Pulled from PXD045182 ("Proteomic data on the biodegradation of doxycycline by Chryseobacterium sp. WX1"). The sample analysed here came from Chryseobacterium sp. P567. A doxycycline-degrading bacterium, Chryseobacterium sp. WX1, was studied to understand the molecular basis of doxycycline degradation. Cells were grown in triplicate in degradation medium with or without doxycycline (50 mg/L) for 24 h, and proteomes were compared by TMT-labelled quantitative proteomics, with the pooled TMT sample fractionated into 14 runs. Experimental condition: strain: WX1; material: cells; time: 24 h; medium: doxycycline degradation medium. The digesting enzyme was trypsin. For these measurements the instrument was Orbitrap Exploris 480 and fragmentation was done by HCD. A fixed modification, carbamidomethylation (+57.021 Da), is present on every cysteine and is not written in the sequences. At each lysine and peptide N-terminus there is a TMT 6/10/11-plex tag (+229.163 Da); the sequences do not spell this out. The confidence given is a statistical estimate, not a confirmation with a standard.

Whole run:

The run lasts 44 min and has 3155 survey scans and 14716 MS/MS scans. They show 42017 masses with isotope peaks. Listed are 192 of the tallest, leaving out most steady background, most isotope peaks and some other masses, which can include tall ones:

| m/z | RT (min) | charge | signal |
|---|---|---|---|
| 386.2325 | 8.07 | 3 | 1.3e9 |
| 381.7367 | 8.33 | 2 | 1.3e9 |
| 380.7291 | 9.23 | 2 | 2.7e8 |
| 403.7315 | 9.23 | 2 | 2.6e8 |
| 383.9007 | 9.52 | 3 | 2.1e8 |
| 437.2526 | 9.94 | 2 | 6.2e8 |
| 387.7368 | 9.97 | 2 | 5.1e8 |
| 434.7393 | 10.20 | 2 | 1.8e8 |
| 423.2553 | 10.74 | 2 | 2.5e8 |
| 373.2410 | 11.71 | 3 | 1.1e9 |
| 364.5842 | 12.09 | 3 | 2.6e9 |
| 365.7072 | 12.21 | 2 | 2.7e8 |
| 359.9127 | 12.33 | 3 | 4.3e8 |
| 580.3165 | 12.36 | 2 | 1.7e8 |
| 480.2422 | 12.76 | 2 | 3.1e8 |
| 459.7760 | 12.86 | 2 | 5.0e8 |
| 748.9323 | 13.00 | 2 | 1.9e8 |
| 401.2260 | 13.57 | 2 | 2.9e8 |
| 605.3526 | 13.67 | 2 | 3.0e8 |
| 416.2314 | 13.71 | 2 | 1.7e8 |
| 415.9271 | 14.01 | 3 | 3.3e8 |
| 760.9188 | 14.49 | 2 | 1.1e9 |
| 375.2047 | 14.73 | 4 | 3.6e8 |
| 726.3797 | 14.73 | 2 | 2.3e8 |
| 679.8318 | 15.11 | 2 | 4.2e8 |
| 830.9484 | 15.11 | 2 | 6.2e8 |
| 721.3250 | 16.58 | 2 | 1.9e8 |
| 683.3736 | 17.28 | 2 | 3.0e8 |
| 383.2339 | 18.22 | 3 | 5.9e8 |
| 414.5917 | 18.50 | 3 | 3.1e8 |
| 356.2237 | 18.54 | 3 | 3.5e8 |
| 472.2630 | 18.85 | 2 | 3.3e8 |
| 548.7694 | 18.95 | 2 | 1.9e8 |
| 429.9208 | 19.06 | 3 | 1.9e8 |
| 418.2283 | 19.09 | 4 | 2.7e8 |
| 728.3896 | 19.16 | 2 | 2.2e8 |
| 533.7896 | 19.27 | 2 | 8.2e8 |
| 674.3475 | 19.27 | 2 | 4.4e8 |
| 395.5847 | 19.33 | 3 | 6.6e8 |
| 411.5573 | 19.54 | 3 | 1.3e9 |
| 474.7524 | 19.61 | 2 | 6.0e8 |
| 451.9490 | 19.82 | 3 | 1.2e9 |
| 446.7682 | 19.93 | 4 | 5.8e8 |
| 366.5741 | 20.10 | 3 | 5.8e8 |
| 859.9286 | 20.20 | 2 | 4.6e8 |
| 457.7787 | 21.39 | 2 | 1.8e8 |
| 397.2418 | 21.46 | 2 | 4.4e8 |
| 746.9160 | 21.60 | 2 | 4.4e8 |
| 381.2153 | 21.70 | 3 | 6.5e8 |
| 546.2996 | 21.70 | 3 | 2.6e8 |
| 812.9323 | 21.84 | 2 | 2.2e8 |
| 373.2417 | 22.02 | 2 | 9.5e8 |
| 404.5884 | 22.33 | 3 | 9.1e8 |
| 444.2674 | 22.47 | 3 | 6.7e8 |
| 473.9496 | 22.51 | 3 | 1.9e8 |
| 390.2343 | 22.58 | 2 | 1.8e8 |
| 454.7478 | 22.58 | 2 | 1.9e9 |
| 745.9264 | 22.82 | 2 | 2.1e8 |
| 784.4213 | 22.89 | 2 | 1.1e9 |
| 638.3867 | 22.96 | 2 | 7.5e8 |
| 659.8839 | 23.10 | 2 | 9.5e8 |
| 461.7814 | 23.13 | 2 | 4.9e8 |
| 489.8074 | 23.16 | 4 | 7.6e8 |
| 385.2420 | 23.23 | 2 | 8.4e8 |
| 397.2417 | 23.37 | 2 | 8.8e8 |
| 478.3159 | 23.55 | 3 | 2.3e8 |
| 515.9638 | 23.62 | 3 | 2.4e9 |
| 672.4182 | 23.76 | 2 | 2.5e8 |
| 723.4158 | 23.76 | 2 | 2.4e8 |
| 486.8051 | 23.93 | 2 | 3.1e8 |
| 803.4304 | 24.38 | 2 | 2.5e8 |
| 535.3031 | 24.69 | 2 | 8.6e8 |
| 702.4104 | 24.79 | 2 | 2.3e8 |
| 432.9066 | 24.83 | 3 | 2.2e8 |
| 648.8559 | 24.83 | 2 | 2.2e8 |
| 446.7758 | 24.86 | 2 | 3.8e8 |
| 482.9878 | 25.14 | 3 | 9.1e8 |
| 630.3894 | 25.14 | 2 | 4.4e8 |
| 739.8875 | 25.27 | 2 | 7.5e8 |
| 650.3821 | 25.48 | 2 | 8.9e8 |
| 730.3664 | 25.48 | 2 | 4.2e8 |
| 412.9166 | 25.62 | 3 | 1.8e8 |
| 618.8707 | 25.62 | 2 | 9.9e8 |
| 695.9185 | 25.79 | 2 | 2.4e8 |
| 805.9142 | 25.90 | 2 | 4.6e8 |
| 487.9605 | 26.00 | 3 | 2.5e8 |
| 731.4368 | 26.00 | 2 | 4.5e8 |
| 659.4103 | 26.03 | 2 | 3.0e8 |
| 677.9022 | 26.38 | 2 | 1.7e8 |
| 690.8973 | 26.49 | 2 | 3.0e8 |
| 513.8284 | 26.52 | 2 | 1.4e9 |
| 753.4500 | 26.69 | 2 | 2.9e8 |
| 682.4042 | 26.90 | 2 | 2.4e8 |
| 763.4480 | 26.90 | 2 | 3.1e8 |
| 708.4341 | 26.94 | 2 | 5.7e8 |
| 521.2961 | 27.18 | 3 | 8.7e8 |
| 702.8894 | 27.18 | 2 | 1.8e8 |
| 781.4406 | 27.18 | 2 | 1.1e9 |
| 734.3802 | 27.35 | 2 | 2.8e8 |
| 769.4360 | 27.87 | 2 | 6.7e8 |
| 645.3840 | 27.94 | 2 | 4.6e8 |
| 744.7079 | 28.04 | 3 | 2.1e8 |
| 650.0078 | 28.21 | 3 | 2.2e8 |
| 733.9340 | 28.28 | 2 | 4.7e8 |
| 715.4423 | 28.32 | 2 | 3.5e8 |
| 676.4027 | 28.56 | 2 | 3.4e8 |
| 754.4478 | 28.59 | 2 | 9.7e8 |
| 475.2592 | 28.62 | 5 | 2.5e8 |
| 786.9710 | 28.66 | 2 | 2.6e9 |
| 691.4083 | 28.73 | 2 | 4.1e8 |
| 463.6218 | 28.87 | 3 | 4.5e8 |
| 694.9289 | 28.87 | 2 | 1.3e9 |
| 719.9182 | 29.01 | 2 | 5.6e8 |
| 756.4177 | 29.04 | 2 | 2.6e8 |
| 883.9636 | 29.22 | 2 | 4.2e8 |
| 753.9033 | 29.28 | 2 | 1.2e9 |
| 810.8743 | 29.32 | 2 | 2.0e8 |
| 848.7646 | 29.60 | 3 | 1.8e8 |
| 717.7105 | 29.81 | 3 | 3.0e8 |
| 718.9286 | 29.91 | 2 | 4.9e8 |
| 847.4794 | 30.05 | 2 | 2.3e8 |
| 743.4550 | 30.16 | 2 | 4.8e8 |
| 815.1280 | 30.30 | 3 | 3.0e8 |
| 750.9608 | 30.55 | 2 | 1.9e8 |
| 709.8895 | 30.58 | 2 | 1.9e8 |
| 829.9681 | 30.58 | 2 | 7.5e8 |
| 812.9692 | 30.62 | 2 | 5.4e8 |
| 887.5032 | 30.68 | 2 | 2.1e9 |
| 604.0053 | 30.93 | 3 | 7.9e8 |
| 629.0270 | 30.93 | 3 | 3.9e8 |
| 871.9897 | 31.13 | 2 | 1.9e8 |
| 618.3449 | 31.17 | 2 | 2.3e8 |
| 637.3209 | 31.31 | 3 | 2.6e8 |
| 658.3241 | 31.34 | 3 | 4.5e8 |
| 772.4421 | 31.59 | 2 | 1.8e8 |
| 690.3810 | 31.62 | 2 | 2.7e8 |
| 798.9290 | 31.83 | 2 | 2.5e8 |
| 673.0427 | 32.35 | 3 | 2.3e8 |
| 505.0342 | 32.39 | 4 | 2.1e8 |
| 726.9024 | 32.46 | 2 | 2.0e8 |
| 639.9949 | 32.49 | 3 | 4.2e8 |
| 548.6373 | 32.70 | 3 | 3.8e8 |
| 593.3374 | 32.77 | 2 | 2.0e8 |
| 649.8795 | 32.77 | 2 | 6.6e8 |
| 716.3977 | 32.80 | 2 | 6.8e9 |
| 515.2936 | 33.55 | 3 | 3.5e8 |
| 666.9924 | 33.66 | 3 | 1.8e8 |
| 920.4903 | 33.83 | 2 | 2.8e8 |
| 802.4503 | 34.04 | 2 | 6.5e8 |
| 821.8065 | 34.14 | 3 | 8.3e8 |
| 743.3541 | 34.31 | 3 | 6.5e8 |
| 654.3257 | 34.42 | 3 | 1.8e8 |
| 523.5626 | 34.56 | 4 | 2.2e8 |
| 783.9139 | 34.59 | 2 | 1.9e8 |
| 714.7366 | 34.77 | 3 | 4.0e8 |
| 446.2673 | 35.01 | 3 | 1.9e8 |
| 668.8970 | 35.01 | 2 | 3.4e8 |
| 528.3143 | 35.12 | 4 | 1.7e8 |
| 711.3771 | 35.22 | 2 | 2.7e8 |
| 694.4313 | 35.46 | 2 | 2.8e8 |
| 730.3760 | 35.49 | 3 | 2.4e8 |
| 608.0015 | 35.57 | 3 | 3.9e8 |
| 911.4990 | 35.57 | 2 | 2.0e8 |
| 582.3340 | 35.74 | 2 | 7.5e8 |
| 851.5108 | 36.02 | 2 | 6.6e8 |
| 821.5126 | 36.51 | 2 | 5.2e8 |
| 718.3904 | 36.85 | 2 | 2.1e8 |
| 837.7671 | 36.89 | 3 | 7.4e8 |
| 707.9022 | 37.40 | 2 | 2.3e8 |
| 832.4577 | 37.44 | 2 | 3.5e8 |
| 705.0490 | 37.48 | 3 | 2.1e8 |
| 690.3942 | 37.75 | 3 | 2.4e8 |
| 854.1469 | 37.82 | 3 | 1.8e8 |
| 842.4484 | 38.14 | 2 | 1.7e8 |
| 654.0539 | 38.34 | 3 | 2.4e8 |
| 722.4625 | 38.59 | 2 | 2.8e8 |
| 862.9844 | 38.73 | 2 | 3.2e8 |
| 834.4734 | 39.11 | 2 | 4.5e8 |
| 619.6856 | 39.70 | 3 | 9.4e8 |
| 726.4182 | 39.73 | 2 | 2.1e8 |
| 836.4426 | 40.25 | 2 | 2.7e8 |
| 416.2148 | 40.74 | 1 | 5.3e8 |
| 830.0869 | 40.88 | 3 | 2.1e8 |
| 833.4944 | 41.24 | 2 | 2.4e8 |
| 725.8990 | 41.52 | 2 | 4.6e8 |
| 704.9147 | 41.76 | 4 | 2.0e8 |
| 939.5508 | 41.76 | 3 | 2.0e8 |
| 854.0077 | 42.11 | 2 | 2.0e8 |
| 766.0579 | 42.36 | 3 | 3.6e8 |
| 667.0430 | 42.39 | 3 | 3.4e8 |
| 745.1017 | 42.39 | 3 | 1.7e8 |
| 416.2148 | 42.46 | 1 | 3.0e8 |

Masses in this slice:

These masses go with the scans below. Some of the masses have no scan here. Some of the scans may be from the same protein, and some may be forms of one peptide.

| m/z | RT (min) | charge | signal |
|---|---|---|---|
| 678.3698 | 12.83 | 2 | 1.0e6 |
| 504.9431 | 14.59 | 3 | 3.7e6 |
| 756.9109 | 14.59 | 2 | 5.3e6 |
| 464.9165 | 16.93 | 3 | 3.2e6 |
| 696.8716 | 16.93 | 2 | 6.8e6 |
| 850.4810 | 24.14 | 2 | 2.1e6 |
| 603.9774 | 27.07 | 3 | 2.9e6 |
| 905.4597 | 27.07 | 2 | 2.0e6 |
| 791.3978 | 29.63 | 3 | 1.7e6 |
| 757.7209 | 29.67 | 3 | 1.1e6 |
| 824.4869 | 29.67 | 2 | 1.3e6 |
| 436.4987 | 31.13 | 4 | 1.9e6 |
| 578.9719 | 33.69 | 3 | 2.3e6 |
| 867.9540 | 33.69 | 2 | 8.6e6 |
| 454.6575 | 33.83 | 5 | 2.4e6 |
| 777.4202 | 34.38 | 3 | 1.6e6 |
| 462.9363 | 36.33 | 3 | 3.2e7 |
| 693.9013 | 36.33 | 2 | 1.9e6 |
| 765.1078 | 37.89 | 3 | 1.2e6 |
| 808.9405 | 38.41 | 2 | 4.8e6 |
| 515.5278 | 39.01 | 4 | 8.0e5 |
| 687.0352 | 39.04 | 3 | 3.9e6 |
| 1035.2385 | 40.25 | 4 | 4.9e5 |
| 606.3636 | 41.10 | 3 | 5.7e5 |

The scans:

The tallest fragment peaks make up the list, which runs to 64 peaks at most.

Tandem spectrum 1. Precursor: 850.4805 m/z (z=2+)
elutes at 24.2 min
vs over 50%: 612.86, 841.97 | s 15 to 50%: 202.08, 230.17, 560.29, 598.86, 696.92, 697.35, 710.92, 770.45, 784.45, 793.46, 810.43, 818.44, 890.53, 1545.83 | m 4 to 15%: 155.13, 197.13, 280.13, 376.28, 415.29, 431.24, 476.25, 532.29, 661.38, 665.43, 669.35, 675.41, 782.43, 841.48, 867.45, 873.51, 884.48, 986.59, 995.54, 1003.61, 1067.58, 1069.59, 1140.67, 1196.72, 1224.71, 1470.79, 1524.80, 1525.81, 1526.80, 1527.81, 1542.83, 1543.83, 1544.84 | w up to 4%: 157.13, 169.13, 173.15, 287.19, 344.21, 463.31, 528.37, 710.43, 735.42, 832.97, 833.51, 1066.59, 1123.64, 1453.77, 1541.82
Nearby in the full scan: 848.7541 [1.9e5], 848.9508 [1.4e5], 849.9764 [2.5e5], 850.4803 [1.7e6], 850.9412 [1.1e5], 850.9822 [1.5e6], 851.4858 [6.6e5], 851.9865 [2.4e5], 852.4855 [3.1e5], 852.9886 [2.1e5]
Peak labels:
parent-NH3^2	841.97
b8^2	612.86
b10^2	710.92
intact tag	230.17
b5	697.35
b11^2	784.45
b4	560.29
b6	810.43
y6	890.53
b9^2	661.38
a5	669.35
b7	867.45
y4	476.25
y7	1003.61
int GK	415.29
a4	532.29
y2	280.13
b8	1224.71
y8	1140.67
int PV	197.13
parent-H2O^2	841.48
b3	431.24
a6	782.43
a8	1196.72
y6-NH3	873.51
int HLGK	665.43
y7-NH3	986.59
int LGK	528.37
b2	344.21
int PV-CO	169.13
y5	833.51
b1	287.19
y8-NH3	1123.64
Sequences that fit: {"GGSEHLGKPVFN": "near certain, 99%"}
Source protein: Succinate--CoA ligase [ADP-forming] subunit alpha (sucD, A0A1Z3W3T2, Chryseobacterium indologenes)

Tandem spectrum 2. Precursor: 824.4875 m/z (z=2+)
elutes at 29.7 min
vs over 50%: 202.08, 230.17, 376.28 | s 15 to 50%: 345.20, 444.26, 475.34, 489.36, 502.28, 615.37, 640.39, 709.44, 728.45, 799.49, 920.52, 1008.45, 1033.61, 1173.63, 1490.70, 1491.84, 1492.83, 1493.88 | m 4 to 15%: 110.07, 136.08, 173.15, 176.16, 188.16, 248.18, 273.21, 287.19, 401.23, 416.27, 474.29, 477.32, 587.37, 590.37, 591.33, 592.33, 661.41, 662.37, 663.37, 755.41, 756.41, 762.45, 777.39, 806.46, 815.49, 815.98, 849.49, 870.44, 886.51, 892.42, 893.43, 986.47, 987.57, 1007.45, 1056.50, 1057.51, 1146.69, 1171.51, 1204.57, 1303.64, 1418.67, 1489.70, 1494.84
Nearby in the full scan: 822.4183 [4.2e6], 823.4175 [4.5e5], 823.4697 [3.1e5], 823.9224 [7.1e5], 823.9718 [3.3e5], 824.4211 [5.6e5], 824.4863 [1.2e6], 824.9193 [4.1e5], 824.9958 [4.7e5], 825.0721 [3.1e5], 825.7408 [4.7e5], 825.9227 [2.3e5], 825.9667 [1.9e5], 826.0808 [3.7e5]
Peak labels:
intact tag	230.17
y1	376.28
y2	475.34
b4	615.37
b10	1173.63
b5	728.45
b3	502.28
b6	799.49
y7	920.52
y8	1033.61
y6	849.49
parent-NH3^2	815.98
b2	401.23
a4	587.37
b7	886.51
parent-H2O^2	815.49
y3	590.37
y5	762.45
y9	1146.69
a3	474.29
b1	287.19
y4	661.41
b8	987.57
Sequences that fit: {"GNTILASTADVK": "near certain, 99%"}
Source protein: T9SS C-terminal target domain-containing protein (EU348_04270, A0A411DJD5, Chryseobacterium indologenes)

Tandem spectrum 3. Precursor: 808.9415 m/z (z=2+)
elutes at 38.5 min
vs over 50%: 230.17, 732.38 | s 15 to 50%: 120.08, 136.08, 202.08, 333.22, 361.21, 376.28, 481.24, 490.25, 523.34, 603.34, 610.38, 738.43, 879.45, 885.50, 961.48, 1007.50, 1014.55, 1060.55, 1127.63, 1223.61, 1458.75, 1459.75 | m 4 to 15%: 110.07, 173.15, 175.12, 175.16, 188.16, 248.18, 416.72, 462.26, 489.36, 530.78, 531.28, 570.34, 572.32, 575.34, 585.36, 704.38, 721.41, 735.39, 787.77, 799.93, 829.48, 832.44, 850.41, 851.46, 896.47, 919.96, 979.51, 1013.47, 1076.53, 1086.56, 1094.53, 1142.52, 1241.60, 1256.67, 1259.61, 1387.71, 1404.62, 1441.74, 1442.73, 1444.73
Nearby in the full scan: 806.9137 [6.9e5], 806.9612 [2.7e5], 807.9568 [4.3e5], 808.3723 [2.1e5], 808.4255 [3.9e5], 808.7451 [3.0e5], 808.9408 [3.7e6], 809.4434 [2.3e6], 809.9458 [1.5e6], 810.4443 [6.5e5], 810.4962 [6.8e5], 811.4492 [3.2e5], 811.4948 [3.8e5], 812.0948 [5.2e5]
Peak labels:
intact tag	230.17
b4	732.38
y1	376.28
b2	490.25
y3	610.38
y5	885.50
b6	1007.50
y4	738.43
b5	879.45
y6	1014.55
Imm-F	120.08
b1	361.21
b3	603.34
y2	523.34
y7	1127.63
a1	333.22
parent-H2O^2	799.93
y8	1256.67
b7	1094.53
a2	462.26
a4	704.38
a5	851.46
b8	1241.60
a3	575.34
b7-H2O	1076.53
y4-NH3	721.41
a6	979.51
Sequences that fit: {"MELEFQSFK": "near certain, 99%"}
Source protein: GAF domain-containing protein (EU348_14140, A0A411DPN5, Chryseobacterium indologenes)

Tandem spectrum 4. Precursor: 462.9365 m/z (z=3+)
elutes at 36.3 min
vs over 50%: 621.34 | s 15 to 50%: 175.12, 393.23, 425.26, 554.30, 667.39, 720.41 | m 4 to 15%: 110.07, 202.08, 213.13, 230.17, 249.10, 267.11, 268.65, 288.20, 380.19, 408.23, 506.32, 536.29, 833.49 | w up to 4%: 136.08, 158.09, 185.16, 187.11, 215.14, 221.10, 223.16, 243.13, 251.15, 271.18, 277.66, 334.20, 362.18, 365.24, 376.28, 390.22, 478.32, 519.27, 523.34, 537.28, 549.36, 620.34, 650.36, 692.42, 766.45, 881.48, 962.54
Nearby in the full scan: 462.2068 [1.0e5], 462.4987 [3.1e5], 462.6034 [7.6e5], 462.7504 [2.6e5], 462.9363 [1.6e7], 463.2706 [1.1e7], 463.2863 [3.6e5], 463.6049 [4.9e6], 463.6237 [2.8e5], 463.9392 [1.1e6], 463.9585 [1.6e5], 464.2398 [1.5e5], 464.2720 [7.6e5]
Peak labels:
b3	621.34
y4	554.30
b4	720.41
y3	425.26
y5	667.39
y1	175.12
b1	393.23
b2	506.32
Imm-H	110.07
y2	288.20
y3^2	213.13
int EH-H2O	249.10
y4-H2O	536.29
int EH	267.11
int LEH	380.19
intact tag	230.17
b5	833.49
y3-NH3	408.23
y4-H2O^2	268.65
a4	692.42
y5^2	334.20
a1	365.24
int HI	251.15
y4-NH3	537.28
int HI-CO	223.16
y6	766.45
y2-NH3	271.18
int LEH-H2O	362.18
y7	881.48
b6	962.54
int LE-CO	215.14
Imm-Y	136.08
y5-NH3	650.36
a2	478.32
y1-NH3	158.09
y4^2	277.66
int LE	243.13
Sequences that fit: {"YLDVLEHIR": "near certain, 99%"}
Source protein: GAF domain-containing protein (EU348_14140, A0A411DPN5, Chryseobacterium indologenes)

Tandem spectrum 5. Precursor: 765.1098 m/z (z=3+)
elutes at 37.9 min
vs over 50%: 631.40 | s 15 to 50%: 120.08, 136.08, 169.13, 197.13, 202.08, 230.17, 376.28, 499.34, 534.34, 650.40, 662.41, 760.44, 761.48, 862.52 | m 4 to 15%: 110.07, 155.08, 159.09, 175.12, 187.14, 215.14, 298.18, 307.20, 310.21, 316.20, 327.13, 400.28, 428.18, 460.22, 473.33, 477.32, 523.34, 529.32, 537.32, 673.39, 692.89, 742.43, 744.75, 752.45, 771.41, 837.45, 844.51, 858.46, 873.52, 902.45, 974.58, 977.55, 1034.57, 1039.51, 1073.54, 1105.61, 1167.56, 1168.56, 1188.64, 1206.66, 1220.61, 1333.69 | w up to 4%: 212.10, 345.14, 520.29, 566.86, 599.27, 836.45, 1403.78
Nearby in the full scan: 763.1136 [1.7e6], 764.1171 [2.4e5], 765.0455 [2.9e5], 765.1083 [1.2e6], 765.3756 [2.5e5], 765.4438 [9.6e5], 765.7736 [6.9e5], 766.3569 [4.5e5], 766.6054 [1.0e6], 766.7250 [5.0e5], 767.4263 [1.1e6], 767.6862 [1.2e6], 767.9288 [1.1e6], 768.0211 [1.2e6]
Peak labels:
y4	631.40
b5	761.48
Imm-Y	136.08
b4	662.41
y1	376.28
intact tag	230.17
int TL-H2O	197.13
y5	760.44
b6	862.52
b3	499.34
y3	534.34
int TL-CO	187.14
y5-H2O	742.43
y4^2	316.20
b9	1105.61
y2	477.32
int TL	215.14
b7	977.55
b10-H2O	1188.64
b8	1034.57
b2	400.28
y6	873.52
y7	974.58
b10	1206.66
int PG	155.08
b6-H2O	844.51
y4-H2O^2	307.20
int TN[Deamidated]GA	345.14
Sequences that fit: {"GLVYVTN[Deamidated]GATLTIEPGTK": "near certain, 99%"}
Source protein: T9SS C-terminal target domain-containing protein (EU348_04270, A0A411DJD5, Chryseobacterium indologenes)

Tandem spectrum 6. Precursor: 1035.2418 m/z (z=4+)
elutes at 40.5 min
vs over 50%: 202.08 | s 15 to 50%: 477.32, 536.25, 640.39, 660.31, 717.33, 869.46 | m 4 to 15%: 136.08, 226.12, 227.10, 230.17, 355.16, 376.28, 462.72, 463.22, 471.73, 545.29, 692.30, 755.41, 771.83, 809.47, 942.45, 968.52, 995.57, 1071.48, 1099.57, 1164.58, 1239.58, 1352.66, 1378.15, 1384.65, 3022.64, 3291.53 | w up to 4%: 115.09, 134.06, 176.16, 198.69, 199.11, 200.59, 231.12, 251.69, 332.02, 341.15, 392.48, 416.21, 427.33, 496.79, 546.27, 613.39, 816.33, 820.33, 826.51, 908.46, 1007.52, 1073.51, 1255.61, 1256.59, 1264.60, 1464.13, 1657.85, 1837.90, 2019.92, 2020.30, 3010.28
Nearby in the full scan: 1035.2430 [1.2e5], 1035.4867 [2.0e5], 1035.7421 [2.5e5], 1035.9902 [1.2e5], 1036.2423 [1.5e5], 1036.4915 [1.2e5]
Peak labels:
y2	477.32
b5	717.33
y3	640.39
y5	869.46
b4	660.31
b8	1071.48
y1	376.28
intact tag	230.17
y6	968.52
y4	755.41
b11	1384.65
b3	545.29
int PQE	355.16
Imm-Y	136.08
b7	942.45
y7	1099.57
int PDNEHV	692.30
int FSDL	463.22
y19^2	1264.60
b10	1255.61
Sequences that fit: {"SNNN[Deamidated]GPQEIAEPEPDNEHVFQFSDLMVNDYTK": "likely, 80%", "SNN[Deamidated]NGPQEIAEPEPDNEHVFQFSDLMVNDYTK": "long shot, 5%", "SN[Deamidated]NNGPQEIAEPEPDNEHVFQFSDLMVNDYTK": "long shot, 5%"}
The fragments leave the site open.
Source protein: Response regulator transcription factor (EU348_19485, A0A411DSD7, Chryseobacterium indologenes)

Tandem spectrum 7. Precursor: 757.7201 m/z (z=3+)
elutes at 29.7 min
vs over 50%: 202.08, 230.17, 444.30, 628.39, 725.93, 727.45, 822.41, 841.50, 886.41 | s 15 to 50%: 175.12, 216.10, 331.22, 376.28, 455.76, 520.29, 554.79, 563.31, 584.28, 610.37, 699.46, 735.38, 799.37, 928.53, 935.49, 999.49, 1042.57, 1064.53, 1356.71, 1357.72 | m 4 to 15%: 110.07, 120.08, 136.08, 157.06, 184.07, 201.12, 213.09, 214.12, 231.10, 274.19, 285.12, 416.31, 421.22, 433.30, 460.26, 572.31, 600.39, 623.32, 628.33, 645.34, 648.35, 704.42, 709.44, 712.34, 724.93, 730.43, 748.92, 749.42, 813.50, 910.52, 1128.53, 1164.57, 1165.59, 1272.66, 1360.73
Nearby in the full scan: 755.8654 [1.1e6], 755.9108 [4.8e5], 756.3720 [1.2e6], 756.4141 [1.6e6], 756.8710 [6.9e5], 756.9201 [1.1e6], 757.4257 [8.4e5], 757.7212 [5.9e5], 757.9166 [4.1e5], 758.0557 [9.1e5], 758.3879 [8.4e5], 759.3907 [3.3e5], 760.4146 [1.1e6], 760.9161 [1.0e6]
Peak labels:
b2	444.30
b4	628.39
b5	727.45
y7-CH4SO	822.41
y7	886.41
b6	841.50
intact tag	230.17
y8-CH4SO	935.49
b4-H2O	610.37
b1	331.22
y6-CH4SO	735.38
y6	799.37
y1	175.12
y9-CH4SO	1064.53
y8	999.49
a5	699.46
b7	928.53
y4-CH4SO	520.29
b8	1042.57
int NT	216.10
y4	584.28
y9	1128.53
Imm-Y	136.08
y5	712.34
int TE	231.10
int LS	201.12
int VN	214.12
y2	274.19
y5-CH4SO	648.35
a4	600.39
int TE-H2O	213.09
y10-CH4SO	1165.59
b7-H2O	910.52
a6	813.50
a2	416.31
b10	1272.66
y3	421.22
b5-H2O	709.44
Sequences that fit: {"TLPSVNSNTELSSQYM[Oxidation]VR": "near certain, 99%"}
Source protein: TonB-dependent receptor (EU348_11260, A0A411DN59, Chryseobacterium indologenes)

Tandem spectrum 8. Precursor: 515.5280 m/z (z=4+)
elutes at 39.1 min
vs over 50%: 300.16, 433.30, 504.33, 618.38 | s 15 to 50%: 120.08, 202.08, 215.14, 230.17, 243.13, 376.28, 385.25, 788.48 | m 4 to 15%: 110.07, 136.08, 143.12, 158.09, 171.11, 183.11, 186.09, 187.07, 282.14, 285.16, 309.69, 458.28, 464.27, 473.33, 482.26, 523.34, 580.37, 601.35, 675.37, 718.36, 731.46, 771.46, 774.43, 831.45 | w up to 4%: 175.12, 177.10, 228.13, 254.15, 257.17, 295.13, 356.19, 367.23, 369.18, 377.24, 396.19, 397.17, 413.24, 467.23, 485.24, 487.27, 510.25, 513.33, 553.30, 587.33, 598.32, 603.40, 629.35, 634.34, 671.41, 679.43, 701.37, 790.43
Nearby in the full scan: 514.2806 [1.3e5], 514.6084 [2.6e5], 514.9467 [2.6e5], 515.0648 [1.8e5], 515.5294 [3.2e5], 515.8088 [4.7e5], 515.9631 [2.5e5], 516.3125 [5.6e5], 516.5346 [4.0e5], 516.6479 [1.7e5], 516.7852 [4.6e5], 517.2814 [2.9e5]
Peak labels:
y1	376.28
Imm-F	120.08
intact tag	230.17
y3	580.37
b4	675.37
b2	464.27
y2	523.34
b5	774.43
y4	679.43
b1	377.24
Sequences that fit: {"FSPNVNTDFEVGFK": "near certain, 99%"}
Source protein: TonB-dependent receptor (EU348_11260, A0A411DN59, Chryseobacterium indologenes)

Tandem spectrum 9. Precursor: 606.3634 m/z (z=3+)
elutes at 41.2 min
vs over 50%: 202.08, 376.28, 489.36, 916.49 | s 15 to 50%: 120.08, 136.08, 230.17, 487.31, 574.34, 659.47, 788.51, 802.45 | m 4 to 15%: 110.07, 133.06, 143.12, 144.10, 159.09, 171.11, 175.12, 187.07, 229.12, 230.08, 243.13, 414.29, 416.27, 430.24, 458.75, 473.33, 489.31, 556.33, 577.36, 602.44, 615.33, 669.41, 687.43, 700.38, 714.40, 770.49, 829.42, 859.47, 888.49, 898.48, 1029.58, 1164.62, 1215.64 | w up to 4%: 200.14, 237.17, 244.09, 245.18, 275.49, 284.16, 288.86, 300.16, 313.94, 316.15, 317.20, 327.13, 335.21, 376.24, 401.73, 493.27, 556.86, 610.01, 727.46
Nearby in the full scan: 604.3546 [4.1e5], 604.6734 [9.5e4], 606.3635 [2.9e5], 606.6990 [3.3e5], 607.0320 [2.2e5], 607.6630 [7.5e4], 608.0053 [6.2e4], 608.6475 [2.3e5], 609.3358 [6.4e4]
Peak labels:
b8	916.49
y1	376.28
y2	489.36
y4	659.47
y5	788.51
intact tag	230.17
b4	574.34
b6	802.45
b3	487.31
b7	859.47
y3	602.44
b5	687.43
b2	416.27
b4-H2O	556.33
b9	1029.58
int VA-CO	143.12
b11	1215.64
b5-H2O	669.41
a8	888.49
y5-H2O	770.49
b8-H2O	898.48
int IN[Deamidated]	229.12
int N[Deamidated]GG	230.08
int IE	243.13
int EG	187.07
int VA	171.11
y2^2	245.18
b1	317.20
int SIN[Deamidated]	316.15
int GIE	300.16
Sequences that fit: {"SVASIN[Deamidated]GGIEGLLK": "near certain, 99%"}
Source protein: TonB-dependent receptor (EU348_11260, A0A411DN59, Chryseobacterium indologenes)

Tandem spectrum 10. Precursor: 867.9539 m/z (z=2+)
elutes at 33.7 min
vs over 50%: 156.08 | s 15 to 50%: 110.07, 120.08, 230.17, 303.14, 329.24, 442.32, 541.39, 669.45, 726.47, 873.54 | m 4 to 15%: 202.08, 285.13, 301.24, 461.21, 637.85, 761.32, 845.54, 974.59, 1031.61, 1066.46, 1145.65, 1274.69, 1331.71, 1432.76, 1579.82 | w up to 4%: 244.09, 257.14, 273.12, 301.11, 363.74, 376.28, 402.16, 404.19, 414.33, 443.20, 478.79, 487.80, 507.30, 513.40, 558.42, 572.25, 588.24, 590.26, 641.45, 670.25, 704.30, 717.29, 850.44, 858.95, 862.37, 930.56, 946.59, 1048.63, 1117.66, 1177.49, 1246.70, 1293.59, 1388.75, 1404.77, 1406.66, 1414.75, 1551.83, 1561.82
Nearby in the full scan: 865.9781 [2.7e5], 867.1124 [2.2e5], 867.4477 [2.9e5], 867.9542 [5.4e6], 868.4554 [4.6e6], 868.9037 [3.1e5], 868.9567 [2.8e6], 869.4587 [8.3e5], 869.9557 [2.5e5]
Peak labels:
y1	156.08
Imm-H	110.07
b2	442.32
b1	329.24
y2	303.14
b3	541.39
b4	669.45
intact tag	230.17
b6	873.54
b5	726.47
Imm-F	120.08
b7	974.59
a1	301.24
y4	461.21
b9	1145.65
a6	845.54
y2-H2O	285.13
b12	1432.76
b10	1274.69
b8	1031.61
b11	1331.71
y7	761.32
y10	1066.46
b13	1579.82
b12-H2O	1414.75
a2	414.33
a12	1404.77
y3	404.19
y8	862.37
parent-H2O^2	858.95
a4	641.45
y11-NH3	1177.49
y5-H2O	572.25
y5	590.26
a3	513.40
a13	1551.83
y13	1406.66
int NE	244.09
a9	1117.66
y12	1293.59
y6	704.30
b13-H2O	1561.82
y4-H2O	443.20
int TGN	273.12
int GNE	301.11
int TGNE	402.16
a10	1246.70
a7	946.59
Sequences that fit: {"VIVQGFTGNEGTFH": "near certain, 99%"}
Source protein: Succinate--CoA ligase [ADP-forming] subunit alpha (sucD, A0A1Z3W3T2, Chryseobacterium indologenes)

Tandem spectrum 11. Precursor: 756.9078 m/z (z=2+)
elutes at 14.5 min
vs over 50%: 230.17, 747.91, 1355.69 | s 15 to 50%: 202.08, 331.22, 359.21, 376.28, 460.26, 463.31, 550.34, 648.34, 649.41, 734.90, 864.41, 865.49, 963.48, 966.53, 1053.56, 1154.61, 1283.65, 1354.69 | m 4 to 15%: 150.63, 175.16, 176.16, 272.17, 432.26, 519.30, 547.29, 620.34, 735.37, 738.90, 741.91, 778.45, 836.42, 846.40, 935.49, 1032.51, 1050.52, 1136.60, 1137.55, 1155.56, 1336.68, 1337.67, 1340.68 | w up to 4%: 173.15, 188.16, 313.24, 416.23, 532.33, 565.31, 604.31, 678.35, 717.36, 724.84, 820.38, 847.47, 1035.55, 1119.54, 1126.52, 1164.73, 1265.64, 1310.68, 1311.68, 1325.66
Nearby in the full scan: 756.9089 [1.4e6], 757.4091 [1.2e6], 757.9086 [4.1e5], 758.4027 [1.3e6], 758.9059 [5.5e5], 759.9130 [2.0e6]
Peak labels:
intact tag	230.17
parent-H2O^2	747.91
y3	550.34
b6	864.41
b1	359.21
y9	1154.61
b7	963.48
y4	649.41
y2	463.31
y6	865.49
y8	1053.56
b2	460.26
b4	648.34
y1	376.28
a1	331.22
y7	966.53
b8	1050.52
b3	547.29
y5	778.45
b5	735.37
a6	836.42
a4	620.34
a2	432.26
b6-H2O	846.40
b9	1137.55
a7	935.49
b8-H2O	1032.51
a3	519.30
y9-H2O	1136.60
b9-H2O	1119.54
y8-H2O	1035.55
b5-H2O	717.36
y6-H2O	847.47
y3-H2O	532.33
Sequences that fit: {"ETSTSEVSSK": "near certain, 99%"}
Source protein: Lipoprotein (EU348_16165, A0A411DQH2, Chryseobacterium indologenes)

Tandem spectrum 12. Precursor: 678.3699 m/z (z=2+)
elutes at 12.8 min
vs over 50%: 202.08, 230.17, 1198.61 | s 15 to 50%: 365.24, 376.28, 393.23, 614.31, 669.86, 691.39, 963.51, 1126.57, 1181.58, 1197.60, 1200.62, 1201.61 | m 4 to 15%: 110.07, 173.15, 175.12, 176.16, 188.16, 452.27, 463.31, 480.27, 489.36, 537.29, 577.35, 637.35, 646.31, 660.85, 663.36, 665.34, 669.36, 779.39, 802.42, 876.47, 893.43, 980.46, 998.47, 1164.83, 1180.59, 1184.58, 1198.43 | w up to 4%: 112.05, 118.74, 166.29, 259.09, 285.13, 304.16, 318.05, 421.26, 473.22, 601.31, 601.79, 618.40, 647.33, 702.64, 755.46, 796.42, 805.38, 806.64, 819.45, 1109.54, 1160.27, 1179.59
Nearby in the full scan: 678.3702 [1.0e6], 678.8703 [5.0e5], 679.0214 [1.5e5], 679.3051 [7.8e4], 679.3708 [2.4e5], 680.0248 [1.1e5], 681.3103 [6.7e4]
Peak labels:
intact tag	230.17
parent-NH3^2	669.86
y7	963.51
b1	393.23
y1	376.28
y4	691.39
a1	365.24
parent-H2O^2	669.36
y6	876.47
y2	463.31
b6	893.43
y3	577.35
b3	537.29
b4	665.34
b2	480.27
b5	779.39
a4	637.35
a2	452.27
b7	980.46
y5-NH3	802.42
y5	819.45
Sequences that fit: {"YSGQNNSK": "near certain, 99%"}
Source protein: TonB-dependent receptor (EU348_11260, A0A411DN59, Chryseobacterium indologenes)

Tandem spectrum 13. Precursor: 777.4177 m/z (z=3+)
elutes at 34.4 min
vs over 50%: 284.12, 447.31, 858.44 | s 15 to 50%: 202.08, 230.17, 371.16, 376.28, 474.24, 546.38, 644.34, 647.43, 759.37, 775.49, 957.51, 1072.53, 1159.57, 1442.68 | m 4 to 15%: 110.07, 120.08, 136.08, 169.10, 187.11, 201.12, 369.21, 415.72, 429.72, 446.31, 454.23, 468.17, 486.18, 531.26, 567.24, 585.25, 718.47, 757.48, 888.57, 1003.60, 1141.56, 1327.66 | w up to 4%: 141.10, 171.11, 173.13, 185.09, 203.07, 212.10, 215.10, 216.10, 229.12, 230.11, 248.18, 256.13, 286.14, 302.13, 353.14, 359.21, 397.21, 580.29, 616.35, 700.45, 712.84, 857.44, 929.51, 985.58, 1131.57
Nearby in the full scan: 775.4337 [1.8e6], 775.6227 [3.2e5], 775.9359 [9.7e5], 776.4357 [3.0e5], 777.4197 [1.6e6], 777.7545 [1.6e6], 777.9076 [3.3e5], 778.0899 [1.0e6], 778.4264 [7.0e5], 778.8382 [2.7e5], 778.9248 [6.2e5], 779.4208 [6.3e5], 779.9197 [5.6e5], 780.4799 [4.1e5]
Peak labels:
y2	447.31
int PAD	284.12
b6	858.44
y6	775.49
y1	376.28
b9	1159.57
b5	759.37
y4	647.43
y3	546.38
b8	1072.53
b7	957.51
b2	474.24
b4	644.34
b12	1442.68
intact tag	230.17
int DSPA	371.16
y5	718.47
b9-H2O	1141.56
y6-H2O	757.48
int TV	201.12
int N[Deamidated]V-CO	187.11
int PA	169.10
b3	531.26
y7	888.57
int PADIG	454.23
b11	1327.66
y8	1003.60
int N[Deamidated]V	215.10
int GAT-H2O	212.10
int VDS	302.13
int PADI	397.21
int PA-CO	141.10
int SPA	256.13
b1	359.21
int TV-CO	173.13
a9	1131.57
int DS	203.07
a7	929.51
a4	616.35
int GAT	230.11
int SP	185.09
y5-H2O	700.45
int GI	171.11
y8-H2O	985.58
int IN[Deamidated]	229.12
int N[Deamidated]GI	286.14
Sequences that fit: {"EN[Deamidated]GIN[Deamidated]VVDSPADIGATVAK": "near certain, 99%"}
Source protein: Succinate--CoA ligase [ADP-forming] subunit alpha (sucD, A0A1Z3W3T2, Chryseobacterium indologenes)

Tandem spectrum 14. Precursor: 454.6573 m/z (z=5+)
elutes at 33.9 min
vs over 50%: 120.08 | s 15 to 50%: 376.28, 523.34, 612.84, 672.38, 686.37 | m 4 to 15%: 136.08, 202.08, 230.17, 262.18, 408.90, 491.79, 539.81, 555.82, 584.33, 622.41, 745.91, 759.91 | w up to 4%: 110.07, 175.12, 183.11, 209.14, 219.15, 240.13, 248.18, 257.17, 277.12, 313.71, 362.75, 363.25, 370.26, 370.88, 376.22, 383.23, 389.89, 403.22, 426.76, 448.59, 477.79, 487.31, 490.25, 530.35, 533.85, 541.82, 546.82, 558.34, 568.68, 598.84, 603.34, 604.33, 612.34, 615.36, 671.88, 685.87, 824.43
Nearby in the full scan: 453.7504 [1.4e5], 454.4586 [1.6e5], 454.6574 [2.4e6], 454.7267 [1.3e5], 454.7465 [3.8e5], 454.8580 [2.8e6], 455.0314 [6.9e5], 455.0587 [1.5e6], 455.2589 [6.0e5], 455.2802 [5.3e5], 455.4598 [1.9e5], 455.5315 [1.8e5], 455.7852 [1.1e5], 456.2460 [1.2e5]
Peak labels:
Imm-F	120.08
b7^2	612.84
y2	523.34
b8^2	686.37
y1	376.28
b7^3	408.90
b9^2	759.91
intact tag	230.17
y3	622.41
b6^2	584.33
y2^2	262.18
b5^2	555.82
b4^2	491.79
Imm-H	110.07
b10^2	824.43
int FE	277.12
b6^3	389.89
b2^2	362.75
b5^3	370.88
b5-H2O^2	546.82
b7-NH3^2	604.33
Sequences that fit: {"KHEEQGGFFEVFK": "near certain, 99%"}
Source protein: MFS transporter (EU348_02645, A0A411DIC3, Chryseobacterium indologenes)

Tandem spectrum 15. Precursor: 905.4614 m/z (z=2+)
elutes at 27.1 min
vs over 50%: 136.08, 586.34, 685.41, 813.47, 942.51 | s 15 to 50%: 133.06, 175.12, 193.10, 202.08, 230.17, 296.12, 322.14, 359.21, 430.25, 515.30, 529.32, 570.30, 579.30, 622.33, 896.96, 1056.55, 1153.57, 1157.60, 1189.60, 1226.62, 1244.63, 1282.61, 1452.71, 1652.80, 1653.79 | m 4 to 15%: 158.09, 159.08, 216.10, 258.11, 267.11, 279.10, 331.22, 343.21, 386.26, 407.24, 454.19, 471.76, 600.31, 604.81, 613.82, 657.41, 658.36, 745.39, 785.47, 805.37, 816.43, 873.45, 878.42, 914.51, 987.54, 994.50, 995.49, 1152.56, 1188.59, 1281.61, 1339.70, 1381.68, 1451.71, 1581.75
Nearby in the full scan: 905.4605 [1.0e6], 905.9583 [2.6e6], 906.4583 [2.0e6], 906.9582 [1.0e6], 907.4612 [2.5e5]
Peak labels:
Imm-Y	136.08
y5	622.33
intact tag	230.17
b1	359.21
b2	430.25
b10 iso1	1189.60
y1	175.12
parent-NH3^2	896.96
y12 iso1	1282.61
b3	529.32
b4	658.36
b10	1188.59
a1	331.22
y11	1152.56
y12	1281.61
b7	873.45
int SAG	216.10
b6	816.43
y9 iso1	995.49
b5	745.39
y14	1451.71
y9	994.50
y1-NH3	158.09
Sequences that fit: {"EAVESAGISDINGYR": "near certain, 99%"}
Source protein: Beta-ACP synthase (AOB46_09195, A0A0N0IWF9, Chryseobacterium indologenes)

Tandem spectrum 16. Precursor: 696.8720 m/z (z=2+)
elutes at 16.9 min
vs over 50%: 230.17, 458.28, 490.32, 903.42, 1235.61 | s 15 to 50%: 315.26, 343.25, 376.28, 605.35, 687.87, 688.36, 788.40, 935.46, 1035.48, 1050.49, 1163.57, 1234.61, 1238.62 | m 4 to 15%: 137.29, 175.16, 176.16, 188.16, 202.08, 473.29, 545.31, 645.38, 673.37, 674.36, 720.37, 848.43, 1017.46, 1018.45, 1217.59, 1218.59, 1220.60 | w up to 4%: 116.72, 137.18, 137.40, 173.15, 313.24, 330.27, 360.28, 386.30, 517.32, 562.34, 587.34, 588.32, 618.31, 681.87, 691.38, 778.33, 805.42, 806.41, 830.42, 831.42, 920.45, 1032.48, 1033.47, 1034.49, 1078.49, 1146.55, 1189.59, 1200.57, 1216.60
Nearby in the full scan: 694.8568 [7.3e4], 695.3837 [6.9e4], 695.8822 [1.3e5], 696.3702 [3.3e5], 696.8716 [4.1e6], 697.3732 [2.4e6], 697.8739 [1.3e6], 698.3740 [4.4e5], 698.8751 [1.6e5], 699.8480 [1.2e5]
Peak labels:
intact tag	230.17
y2	490.32
b2	458.28
b6	903.42
y6	935.46
b5	788.40
y3	605.35
y7	1050.49
b1	343.25
parent-NH3^2	688.36
parent-H2O^2	687.87
y1	376.28
a1	315.26
y4	720.37
b7	1017.46
b4	673.37
b3	545.31
y5	848.43
y2-NH3	473.29
a4	645.38
y7-H2O	1032.48
y7-NH3	1033.47
y3-H2O	587.34
a3	517.32
y3-NH3	588.32
y5-H2O	830.42
Sequences that fit: {"LDSQDDNK": "near certain, 99%"}
Source protein: Response regulator transcription factor (EU348_19485, A0A411DSD7, Chryseobacterium indologenes)

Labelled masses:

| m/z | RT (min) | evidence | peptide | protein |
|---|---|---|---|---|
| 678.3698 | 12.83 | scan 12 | YSGQNNSK | TonB-dependent receptor (A0A411DN59) |
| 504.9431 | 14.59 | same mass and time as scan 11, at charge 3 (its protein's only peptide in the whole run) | ETSTSEVSSK | Lipoprotein (A0A411DQH2) (rests on one peptide) |
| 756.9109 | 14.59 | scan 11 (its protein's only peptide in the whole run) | ETSTSEVSSK | Lipoprotein (A0A411DQH2) (rests on one peptide) |
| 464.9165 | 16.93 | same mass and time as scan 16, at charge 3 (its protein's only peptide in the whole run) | LDSQDDNK | Response regulator transcription factor (A0A411DSD7) (rests on one peptide) |
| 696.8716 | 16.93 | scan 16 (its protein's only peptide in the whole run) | LDSQDDNK | Response regulator transcription factor (A0A411DSD7) (rests on one peptide) |
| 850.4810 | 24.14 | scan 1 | GGSEHLGKPVFN | sucD |
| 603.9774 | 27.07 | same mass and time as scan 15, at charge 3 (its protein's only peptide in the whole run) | EAVESAGISDINGYR | Beta-ACP synthase (A0A0N0IWF9) (rests on one peptide) |
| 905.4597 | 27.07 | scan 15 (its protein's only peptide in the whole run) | EAVESAGISDINGYR | Beta-ACP synthase (A0A0N0IWF9) (rests on one peptide) |
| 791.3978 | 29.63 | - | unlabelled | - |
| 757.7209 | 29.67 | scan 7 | TLPSVNSNTELSSQYM[Oxidation]VR | TonB-dependent receptor (A0A411DN59) |
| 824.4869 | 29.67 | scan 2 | GNTILASTADVK | T9SS C-terminal target domain-containing protein (A0A411DJD5) |
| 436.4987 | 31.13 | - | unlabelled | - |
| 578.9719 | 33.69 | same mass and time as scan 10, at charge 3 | VIVQGFTGNEGTFH | sucD |
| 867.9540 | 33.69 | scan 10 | VIVQGFTGNEGTFH | sucD |
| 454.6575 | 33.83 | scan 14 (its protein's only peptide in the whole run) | KHEEQGGFFEVFK | MFS transporter (A0A411DIC3) (rests on one peptide) |
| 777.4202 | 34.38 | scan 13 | EN[Deamidated]GIN[Deamidated]VVDSPADIGATVAK | sucD |
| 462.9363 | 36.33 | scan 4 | YLDVLEHIR | GAF domain-containing protein (A0A411DPN5) |
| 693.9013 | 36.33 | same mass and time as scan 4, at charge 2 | YLDVLEHIR | GAF domain-containing protein (A0A411DPN5) |
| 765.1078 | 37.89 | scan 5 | GLVYVTN[Deamidated]GATLTIEPGTK | T9SS C-terminal target domain-containing protein (A0A411DJD5) |
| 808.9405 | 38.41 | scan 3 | MELEFQSFK | GAF domain-containing protein (A0A411DPN5) |
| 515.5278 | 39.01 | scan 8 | FSPNVNTDFEVGFK | TonB-dependent receptor (A0A411DN59) |
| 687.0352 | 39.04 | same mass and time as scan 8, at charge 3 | FSPNVNTDFEVGFK | TonB-dependent receptor (A0A411DN59) |
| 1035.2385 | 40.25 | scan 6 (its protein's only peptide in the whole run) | SNNN[Deamidated]GPQEIAEPEPDNEHVFQFSDLMVNDYTK (site uncertain) | Response regulator transcription factor (A0A411DSD7) (rests on one peptide) |
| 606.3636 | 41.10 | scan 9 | SVASIN[Deamidated]GGIEGLLK | TonB-dependent receptor (A0A411DN59) |

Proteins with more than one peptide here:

- Scans 1, 10 and 13: 3 peptides of Succinate--CoA ligase [ADP-forming] subunit alpha (sucD, A0A1Z3W3T2, Chryseobacterium indologenes). These scans cover residues 11-24, 44-55 and 269-287 of its 290 residues.
- Scans 2 and 5: 2 peptides of T9SS C-terminal target domain-containing protein (EU348_04270, A0A411DJD5, Chryseobacterium indologenes). These scans cover residues 66-83 and 396-407 of its 469 residues.
- Scans 3 and 4: 2 peptides of GAF domain-containing protein (EU348_14140, A0A411DPN5, Chryseobacterium indologenes). These scans cover residues 20-28 and 640-648 of its 770 residues.
- Scans 6 and 16: 2 peptides of Response regulator transcription factor (EU348_19485, A0A411DSD7, Chryseobacterium indologenes). These scans cover residues 120-151 and 213-220 of its 235 residues.
- Scans 7, 8, 9 and 12: 4 peptides of TonB-dependent receptor (EU348_11260, A0A411DN59, Chryseobacterium indologenes). These scans cover residues 61-92, 356-369 and 555-562 of its 745 residues.